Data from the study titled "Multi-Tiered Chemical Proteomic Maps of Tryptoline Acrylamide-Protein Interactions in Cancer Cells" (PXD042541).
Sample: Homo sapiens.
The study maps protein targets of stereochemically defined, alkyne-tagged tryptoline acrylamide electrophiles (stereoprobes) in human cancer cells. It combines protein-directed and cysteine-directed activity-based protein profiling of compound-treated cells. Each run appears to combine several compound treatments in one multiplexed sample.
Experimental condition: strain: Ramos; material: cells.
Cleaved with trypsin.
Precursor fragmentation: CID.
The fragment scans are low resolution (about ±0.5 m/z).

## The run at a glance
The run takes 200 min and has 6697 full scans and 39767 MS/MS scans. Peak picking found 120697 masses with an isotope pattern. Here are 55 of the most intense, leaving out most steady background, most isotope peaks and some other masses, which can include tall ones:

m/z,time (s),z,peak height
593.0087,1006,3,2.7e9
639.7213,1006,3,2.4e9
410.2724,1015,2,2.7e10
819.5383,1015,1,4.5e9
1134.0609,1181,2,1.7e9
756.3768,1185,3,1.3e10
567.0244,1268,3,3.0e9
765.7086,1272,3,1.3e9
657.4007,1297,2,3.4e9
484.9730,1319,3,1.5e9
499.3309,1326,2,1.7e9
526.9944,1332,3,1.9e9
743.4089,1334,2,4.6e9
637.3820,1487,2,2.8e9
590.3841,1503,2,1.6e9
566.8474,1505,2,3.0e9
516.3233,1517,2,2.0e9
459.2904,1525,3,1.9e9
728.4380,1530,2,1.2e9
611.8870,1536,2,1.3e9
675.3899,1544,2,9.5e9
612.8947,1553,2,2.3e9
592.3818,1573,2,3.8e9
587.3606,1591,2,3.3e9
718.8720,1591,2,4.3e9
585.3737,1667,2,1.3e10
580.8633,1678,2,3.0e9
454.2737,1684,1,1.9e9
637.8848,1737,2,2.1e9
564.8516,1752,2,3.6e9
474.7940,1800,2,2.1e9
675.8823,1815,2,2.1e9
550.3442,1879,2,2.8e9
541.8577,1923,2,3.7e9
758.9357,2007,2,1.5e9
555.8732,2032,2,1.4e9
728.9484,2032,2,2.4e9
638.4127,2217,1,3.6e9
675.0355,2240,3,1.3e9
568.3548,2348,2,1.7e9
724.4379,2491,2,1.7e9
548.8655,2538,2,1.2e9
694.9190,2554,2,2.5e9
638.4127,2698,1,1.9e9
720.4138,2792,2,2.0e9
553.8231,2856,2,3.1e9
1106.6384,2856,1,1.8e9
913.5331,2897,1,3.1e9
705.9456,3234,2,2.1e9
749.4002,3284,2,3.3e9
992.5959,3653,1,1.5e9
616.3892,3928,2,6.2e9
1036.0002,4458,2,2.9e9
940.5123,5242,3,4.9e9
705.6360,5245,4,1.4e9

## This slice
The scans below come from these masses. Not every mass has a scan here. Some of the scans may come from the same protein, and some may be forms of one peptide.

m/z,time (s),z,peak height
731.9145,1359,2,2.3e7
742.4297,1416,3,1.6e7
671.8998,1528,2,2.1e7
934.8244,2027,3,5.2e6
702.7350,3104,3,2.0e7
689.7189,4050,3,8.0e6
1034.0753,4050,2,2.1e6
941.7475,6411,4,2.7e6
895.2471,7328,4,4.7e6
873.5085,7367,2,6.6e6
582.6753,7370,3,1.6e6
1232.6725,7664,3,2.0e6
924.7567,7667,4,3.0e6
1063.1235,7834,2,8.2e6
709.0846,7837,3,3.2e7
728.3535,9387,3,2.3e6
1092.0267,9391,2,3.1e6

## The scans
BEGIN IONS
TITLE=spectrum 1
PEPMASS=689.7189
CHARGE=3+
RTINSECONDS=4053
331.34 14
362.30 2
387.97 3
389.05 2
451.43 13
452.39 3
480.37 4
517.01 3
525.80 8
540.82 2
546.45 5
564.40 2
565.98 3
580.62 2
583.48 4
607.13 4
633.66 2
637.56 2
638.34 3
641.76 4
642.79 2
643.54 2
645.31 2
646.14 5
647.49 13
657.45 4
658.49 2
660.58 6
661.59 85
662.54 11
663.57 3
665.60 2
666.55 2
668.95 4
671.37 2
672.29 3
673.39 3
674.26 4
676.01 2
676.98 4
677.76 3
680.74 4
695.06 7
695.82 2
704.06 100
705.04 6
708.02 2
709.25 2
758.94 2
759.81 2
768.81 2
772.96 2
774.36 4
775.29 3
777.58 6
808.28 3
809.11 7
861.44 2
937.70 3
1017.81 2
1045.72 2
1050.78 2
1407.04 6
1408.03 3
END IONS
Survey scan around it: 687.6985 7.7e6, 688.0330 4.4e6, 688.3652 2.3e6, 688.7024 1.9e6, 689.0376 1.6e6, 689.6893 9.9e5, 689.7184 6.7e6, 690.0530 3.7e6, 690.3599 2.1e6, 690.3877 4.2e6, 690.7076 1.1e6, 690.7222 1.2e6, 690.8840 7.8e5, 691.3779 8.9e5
Peak labels:
331.34 y3++
362.30 b1+
387.97 y4++
451.43 y1+
452.39 y1+ isotope
525.80 b8++
546.45 b3+
565.98 y7++
583.48 b9++
646.14 y8++
647.49 b10++
661.59 y3+
704.06 b11++
777.58 b6+
809.11 b13++
937.70 b7+
1017.81 y6+
Leading candidate: [TMTpro]-GPSSGSC[Carbamidomethyl]IDQLPIK[TMTpro] (99%)
Source protein: Synaptotagmin-11 (SYT11, Q9BT88)

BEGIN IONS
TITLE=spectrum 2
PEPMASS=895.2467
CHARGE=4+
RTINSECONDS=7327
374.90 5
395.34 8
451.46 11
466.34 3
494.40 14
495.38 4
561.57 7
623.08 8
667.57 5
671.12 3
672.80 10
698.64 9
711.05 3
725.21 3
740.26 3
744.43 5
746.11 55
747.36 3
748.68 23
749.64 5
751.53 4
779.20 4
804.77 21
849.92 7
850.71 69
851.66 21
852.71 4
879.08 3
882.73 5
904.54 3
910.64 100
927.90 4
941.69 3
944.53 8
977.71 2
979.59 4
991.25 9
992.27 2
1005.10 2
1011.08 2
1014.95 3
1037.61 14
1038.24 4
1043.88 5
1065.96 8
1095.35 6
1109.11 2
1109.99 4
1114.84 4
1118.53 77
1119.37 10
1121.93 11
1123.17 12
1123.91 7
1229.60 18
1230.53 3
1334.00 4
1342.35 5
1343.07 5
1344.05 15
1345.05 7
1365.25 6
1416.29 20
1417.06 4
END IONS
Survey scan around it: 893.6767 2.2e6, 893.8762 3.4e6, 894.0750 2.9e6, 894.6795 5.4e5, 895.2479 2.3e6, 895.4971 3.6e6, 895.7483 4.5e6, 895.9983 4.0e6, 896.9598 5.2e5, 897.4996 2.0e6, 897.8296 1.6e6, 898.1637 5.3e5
Peak labels:
374.90 y4++
451.46 y1+
561.57 y7++
667.57 y9++
672.80 b10++
725.21 y10++
746.11 y14+++
748.68 y4+
749.64 y4+ isotope
751.53 b4+
850.71 b5+
851.66 b5+ isotope
910.64 y19+++
1065.96 b14++
1118.53 y14++
1121.93 y7+
1123.17 b15++
1229.60 b17++
1334.00 y9+
1342.35 b19++
1344.05 b10+
1345.05 b10+ isotope
Leading candidate: [TMTpro]-AFDLVPPEAVPEQK[TMTpro]DPDPEFPTVK[TMTpro] (90%)
Source protein: Phosphopentomutase (PGM2, Q96G03)

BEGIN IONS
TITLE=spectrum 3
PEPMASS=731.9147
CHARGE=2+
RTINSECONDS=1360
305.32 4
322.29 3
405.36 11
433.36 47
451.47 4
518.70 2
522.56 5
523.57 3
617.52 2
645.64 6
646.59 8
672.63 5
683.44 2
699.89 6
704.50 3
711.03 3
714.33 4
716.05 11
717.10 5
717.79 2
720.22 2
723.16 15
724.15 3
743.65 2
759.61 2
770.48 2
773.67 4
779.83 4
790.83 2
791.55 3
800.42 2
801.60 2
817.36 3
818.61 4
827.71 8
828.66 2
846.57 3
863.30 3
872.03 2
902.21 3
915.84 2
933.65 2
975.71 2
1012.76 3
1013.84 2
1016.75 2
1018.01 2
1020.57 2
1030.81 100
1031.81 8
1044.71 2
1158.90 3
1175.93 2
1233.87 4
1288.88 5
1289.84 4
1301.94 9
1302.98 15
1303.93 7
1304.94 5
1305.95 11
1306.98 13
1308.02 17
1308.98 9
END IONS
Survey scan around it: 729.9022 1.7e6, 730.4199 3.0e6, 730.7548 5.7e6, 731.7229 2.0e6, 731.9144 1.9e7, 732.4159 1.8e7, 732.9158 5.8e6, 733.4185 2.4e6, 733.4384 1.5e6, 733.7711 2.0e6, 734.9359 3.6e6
Peak labels:
405.36 a1+
433.36 b1+
617.52 b3+
672.63 y6+
704.50 b4+
723.16 parent-H2O++
773.67 b5-H2O+
791.55 b5+
846.57 y8+
975.71 b7+
1012.76 y10-H2O+
1013.84 y10-H2O+ isotope
1030.81 y10+
1031.81 y10+ isotope
1044.71 b8-H2O+
1158.90 b9-NH3+
1175.93 b9+
1288.88 b10+
1289.84 b10+ isotope
Leading candidate: [TMTpro]-QPSSSPSSIIR (99%)
Source protein: Protein FAM117B (FAM117B, Q6P1L5)

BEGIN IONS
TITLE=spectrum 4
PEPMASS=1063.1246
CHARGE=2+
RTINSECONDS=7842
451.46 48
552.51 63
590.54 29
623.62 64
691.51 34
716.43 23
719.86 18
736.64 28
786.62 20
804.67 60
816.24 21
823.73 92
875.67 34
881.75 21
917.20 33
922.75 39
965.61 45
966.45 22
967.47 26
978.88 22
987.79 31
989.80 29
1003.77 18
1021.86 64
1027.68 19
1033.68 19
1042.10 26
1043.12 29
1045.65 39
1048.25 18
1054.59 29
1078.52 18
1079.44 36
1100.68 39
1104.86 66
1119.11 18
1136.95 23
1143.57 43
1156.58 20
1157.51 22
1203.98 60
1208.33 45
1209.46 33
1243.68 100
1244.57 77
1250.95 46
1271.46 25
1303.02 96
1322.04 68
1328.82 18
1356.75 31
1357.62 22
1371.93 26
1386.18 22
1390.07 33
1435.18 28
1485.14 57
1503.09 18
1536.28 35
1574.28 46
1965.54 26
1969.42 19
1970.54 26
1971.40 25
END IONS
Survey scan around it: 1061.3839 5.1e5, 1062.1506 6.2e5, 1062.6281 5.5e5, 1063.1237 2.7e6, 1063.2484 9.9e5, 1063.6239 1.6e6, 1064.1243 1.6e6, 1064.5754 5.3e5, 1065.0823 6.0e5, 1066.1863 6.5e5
Peak labels:
451.46 y1+
552.51 y2+
590.54 b3+
623.62 y3+
691.51 b4+
736.64 y4+
786.62 b5-H2O+
804.67 b5+
823.73 y5+
875.67 b6+
922.75 y6+
989.80 b7+
1003.77 y7-H2O+
1021.86 y7+
1054.59 parent-H2O++
1104.86 b8+
1136.95 y8+
1203.98 b9+
1250.95 y9+
1303.02 b10+
1322.04 y10+
1371.93 b11-H2O+
1390.07 b11+
1435.18 y11+
1503.09 b12+
1536.28 y12+
1574.28 b13+
Leading candidate: [TMTpro]-GVETIANDVVSLATK[TMTpro] (99%)
Source protein: Dihydrolipoyllysine-residue acetyltransferase component of pyruvate dehydrogenase complex, mitochondrial (DLAT, P10515)

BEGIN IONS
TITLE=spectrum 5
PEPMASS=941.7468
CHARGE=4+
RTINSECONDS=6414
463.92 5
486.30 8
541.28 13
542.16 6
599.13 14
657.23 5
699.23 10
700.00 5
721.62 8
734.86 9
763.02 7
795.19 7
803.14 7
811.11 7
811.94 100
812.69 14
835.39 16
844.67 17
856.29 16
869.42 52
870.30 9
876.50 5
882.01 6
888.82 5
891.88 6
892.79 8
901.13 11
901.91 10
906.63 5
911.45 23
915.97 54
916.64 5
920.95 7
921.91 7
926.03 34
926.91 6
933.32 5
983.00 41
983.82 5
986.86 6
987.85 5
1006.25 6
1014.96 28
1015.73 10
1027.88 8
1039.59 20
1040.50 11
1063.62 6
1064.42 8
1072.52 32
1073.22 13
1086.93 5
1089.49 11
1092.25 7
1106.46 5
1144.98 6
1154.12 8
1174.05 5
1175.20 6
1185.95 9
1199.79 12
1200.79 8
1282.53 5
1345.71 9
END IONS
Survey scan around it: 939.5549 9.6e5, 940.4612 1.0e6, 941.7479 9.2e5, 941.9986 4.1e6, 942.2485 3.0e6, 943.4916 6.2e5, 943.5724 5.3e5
Peak labels:
599.13 y5++
699.23 y7++
811.94 y10++
835.39 b13-H2O++
844.67 b13++
869.42 y11++
901.13 b14++
926.03 y12++
983.00 y13++
1014.96 b16++
1039.59 y14++
Leading candidate: TDREYQEYNPYEVLNLDPGATVAEIK[TMTpro]K[TMTpro] (90%)
Source protein: Translocation protein SEC63 homolog (SEC63, Q9UGP8)

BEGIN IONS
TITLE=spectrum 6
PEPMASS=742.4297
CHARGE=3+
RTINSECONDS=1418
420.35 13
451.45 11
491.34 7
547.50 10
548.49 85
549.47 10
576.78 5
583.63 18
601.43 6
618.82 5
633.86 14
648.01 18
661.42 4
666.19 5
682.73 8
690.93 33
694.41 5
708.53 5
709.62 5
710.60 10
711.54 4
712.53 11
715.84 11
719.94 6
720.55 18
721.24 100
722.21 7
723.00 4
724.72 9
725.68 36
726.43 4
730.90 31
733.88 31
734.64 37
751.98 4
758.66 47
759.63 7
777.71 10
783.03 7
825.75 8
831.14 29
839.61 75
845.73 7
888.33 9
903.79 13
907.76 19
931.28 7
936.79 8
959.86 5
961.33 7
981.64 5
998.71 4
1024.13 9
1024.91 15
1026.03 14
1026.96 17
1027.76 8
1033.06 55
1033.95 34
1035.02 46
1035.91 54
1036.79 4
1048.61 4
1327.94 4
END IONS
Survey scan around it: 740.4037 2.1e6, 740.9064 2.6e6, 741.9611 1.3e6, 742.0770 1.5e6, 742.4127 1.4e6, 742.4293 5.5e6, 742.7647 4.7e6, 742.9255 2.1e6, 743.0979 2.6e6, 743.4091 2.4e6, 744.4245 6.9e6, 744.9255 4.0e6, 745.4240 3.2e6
Peak labels:
420.35 b1+
451.45 y1+
491.34 b3++
548.49 y2+
549.47 y2+ isotope
633.86 b6++
661.42 y3+
690.93 b7++
725.68 b8-H2O++
734.64 b8++
758.66 y4+
759.63 y4+ isotope
783.03 b9++
839.61 b10++
845.73 y5+
888.33 b11++
903.79 y11++
959.86 y6+
981.64 b3+
Leading candidate: [TMTpro]-DK[TMTpro]ENGNNSPLPK[TMTpro] (99%)
Source protein: Protein FAM117B (FAM117B, Q6P1L5)

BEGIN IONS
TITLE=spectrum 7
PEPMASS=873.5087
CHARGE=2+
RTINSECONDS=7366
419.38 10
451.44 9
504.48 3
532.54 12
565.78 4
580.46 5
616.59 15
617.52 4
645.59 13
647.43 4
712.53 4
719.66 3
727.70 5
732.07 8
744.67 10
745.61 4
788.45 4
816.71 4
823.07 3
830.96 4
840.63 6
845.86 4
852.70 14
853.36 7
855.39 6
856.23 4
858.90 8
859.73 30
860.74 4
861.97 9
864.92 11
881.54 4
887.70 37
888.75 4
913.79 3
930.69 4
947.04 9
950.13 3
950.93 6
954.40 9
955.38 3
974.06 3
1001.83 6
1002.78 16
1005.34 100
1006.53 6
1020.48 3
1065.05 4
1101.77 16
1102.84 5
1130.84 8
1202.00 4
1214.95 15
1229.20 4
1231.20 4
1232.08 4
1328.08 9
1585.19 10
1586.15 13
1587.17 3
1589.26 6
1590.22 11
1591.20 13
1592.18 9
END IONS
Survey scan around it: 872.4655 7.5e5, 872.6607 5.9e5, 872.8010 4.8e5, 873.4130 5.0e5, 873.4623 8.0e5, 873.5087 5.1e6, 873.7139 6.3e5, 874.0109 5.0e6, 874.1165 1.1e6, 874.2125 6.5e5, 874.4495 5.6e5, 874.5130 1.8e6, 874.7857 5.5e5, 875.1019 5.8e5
Peak labels:
419.38 b1+
504.48 a2+
532.54 b2+
616.59 y6+
645.59 b3+
727.70 b4-NH3+
744.67 b4+
816.71 y8+
859.73 b5+
860.74 b5+ isotope
864.92 parent-H2O++
887.70 y9+
888.75 y9+ isotope
913.79 b6-NH3+
930.69 b6+
1001.83 b7+
1002.78 y10+
1101.77 y11+
1130.84 b8+
1202.00 b9+
1214.95 y12+
1328.08 y13+
Leading candidate: [TMTpro]-NLLVDAAEAGLLSR (99%)
Source protein: Synaptotagmin-11 (SYT11, Q9BT88)

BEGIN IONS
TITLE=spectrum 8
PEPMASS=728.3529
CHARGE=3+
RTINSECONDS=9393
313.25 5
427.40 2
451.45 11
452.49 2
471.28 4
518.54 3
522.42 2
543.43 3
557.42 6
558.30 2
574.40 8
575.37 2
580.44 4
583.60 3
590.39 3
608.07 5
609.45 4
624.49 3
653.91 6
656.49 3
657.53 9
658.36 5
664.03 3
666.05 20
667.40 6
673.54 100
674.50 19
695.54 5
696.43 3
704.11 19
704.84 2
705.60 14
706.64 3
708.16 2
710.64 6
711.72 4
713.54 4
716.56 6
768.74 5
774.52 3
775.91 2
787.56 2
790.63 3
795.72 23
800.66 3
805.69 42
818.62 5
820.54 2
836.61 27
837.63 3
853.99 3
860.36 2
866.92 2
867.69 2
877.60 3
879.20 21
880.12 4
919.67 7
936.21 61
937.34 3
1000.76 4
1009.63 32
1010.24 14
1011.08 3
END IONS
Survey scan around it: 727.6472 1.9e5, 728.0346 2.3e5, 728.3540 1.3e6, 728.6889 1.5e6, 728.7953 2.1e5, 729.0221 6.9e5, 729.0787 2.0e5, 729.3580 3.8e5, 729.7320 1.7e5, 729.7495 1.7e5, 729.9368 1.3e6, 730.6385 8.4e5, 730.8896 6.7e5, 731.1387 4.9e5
Peak labels:
313.25 y2+
427.40 y3+
574.40 y4+
575.37 y4+ isotope
590.39 b3+
705.60 b4+
706.64 b4+ isotope
805.69 b11++
836.61 b5+
837.63 b5+ isotope
877.60 y6+
879.20 b12++
936.21 b13++
1009.63 b14++
Leading candidate: [TMTpro]-ATLDMPDEEFRFNFF (99%)
Source protein: UPF0488 protein C8orf33 (C8orf33, Q9H7E9)

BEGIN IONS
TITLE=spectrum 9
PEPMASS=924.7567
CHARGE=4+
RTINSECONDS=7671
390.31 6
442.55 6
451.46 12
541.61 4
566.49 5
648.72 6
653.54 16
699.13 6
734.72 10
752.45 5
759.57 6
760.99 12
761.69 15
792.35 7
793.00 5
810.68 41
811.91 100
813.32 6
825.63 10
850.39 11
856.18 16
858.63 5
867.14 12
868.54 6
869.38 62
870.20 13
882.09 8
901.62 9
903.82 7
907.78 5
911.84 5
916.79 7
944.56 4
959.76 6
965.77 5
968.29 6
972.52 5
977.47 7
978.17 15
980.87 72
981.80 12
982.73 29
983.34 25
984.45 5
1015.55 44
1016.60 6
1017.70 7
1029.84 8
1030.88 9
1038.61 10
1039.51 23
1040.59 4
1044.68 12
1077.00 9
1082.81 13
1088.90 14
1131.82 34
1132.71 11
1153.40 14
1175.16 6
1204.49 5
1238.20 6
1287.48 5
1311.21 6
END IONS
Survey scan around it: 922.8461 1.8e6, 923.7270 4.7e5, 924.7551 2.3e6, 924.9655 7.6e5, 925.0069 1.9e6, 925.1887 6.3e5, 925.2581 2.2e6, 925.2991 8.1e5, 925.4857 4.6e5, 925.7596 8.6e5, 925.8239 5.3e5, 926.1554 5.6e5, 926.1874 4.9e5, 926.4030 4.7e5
Compared with scan 5, this peptide measures about 67.96 Da lighter. Shared peaks include scan 5's y7++, y10++, y11++, y13++ and y14++. Shifted by that mass, divided by the ion's charge: that scan's b13++ to 810.68 (b10++ here), b14++ to 867.14 (b11++ here), b16++ to 980.87 (b13++ here).
Peak labels:
442.55 y2++
451.46 y1+
699.13 y7++
734.72 y8++
760.99 b9++
810.68 b10++
811.91 y10++
856.18 y18+++
867.14 b11++
869.38 y11++
980.87 b13++
982.73 y13++
1039.51 y14++
1088.90 y15++
1131.82 b6+
1132.71 b6+ isotope
1153.40 y16++
Leading candidate: [TMTpro]-EYQEYNPYEVLNLDPGATVAEIK[TMTpro]K[TMTpro] (99%)
Source protein: Translocation protein SEC63 homolog (SEC63, Q9UGP8)

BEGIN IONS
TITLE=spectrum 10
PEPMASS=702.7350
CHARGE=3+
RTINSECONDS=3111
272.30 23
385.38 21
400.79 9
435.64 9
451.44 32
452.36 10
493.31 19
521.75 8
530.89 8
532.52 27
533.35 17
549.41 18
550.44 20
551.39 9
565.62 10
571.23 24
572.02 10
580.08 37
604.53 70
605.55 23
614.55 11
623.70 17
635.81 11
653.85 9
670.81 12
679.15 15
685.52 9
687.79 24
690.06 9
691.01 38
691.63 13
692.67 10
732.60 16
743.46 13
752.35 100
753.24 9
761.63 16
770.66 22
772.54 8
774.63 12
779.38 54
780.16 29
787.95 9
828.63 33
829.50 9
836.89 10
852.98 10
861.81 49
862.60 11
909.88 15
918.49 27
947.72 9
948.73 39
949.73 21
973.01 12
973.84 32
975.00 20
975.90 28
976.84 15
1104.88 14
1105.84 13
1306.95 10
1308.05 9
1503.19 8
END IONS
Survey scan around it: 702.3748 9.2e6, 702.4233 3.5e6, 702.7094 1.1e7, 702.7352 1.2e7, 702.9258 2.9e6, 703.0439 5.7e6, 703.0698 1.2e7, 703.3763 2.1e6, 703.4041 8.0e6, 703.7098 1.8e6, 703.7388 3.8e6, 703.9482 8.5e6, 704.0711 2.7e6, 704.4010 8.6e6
Peak labels:
272.30 y2+
385.38 y3+
451.44 b6++
532.52 y4+
571.23 b9-H2O++
580.08 b9++
604.53 b3+
605.55 b3+ isotope
614.55 y5-NH3+ or b10-H2O++
623.70 b10++
679.15 b11-H2O++
732.60 y6+
752.35 y14++
787.95 b13++
861.81 b14++
918.49 b15++
948.73 y8+
949.73 y8+ isotope
1104.88 y10+
1306.95 y12+
1308.05 y12+ isotope
1503.19 y14+
Leading candidate: NGK[TMTpro]PVTTGVSETVFLPR (99%)
Source protein: HLA class II histocompatibility antigen, DR alpha chain (HLA-DRA, P01903)

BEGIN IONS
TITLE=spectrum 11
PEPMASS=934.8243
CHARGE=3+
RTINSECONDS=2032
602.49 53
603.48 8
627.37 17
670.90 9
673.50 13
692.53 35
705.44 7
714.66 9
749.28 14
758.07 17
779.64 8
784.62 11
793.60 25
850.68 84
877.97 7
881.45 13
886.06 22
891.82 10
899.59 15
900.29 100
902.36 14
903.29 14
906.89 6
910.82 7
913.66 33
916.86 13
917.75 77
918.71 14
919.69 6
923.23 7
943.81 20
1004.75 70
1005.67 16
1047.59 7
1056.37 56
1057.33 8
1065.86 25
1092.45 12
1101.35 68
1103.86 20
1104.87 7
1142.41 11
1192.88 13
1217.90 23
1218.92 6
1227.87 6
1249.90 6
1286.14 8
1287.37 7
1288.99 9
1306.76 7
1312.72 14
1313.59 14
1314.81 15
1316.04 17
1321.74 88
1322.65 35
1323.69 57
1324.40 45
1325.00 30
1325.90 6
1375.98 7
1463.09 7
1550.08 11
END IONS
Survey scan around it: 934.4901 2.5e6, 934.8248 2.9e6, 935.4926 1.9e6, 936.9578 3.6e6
Peak labels:
602.49 y6+
603.48 y6+ isotope
673.50 y7+
692.53 b4+
714.66 b8++
758.07 b9++
793.60 b10++
850.68 b11++
899.59 y9-H2O+
900.29 b12++
917.75 y9+
918.71 y9+ isotope
943.81 b13++
1004.75 y10+
1005.67 y10+ isotope
1056.37 y18++
1065.86 b15++
1092.45 b16-H2O++
1101.35 b16++
1103.86 y11+
1104.87 y11+ isotope
1142.41 y20++
1192.88 y21++
1217.90 y12+
1218.92 y12+ isotope
1227.87 b19++
1288.99 y13+
1314.81 b21++
1375.98 y14+
1463.09 y15+
1550.08 y16+
Leading candidate: [TMTpro]-NTGDK[TMTpro]ESSSANVSPFAPGVSSR (99%)
Source protein: HEAT repeat-containing protein 5B (HEATR5B, Q9P2D3)

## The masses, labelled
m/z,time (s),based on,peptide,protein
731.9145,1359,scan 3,[TMTpro]-QPSSSPSSIIR,FAM117B
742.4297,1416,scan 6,[TMTpro]-DK[TMTpro]ENGNNSPLPK[TMTpro],FAM117B
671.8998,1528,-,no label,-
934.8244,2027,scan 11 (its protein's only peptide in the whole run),[TMTpro]-NTGDK[TMTpro]ESSSANVSPFAPGVSSR,HEATR5B (rests on one peptide)
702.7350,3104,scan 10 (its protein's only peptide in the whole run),NGK[TMTpro]PVTTGVSETVFLPR,HLA-DRA (rests on one peptide)
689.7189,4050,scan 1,[TMTpro]-GPSSGSC[Carbamidomethyl]IDQLPIK[TMTpro],SYT11
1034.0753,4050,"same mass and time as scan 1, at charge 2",[TMTpro]-GPSSGSC[Carbamidomethyl]IDQLPIK[TMTpro],SYT11
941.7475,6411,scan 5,TDREYQEYNPYEVLNLDPGATVAEIK[TMTpro]K[TMTpro],SEC63
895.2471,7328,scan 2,[TMTpro]-AFDLVPPEAVPEQK[TMTpro]DPDPEFPTVK[TMTpro],PGM2
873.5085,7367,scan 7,[TMTpro]-NLLVDAAEAGLLSR,SYT11
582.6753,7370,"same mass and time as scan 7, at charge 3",[TMTpro]-NLLVDAAEAGLLSR,SYT11
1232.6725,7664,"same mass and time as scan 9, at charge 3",[TMTpro]-EYQEYNPYEVLNLDPGATVAEIK[TMTpro]K[TMTpro],SEC63
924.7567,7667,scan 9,[TMTpro]-EYQEYNPYEVLNLDPGATVAEIK[TMTpro]K[TMTpro],SEC63
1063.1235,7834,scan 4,[TMTpro]-GVETIANDVVSLATK[TMTpro],DLAT
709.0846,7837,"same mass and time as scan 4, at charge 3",[TMTpro]-GVETIANDVVSLATK[TMTpro],DLAT
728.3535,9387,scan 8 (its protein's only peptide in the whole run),[TMTpro]-ATLDMPDEEFRFNFF,C8orf33 (rests on one peptide)
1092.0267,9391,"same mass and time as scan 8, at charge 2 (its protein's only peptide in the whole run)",[TMTpro]-ATLDMPDEEFRFNFF,C8orf33 (rests on one peptide)

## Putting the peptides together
- Scans 1 and 7: 2 peptides of Synaptotagmin-11 (SYT11, Q9BT88). These scans cover residues 93-106 and 112-125 of its 431 residues.
- Scans 3 and 6: 2 peptides of Protein FAM117B (FAM117B, Q6P1L5). These scans cover residues 206-216 and 442-453 of its 589 residues.
- Scans 5 and 9: 2 peptides of Translocation protein SEC63 homolog (SEC63, Q9UGP8). These scans cover residues 96-122 of its 760 residues.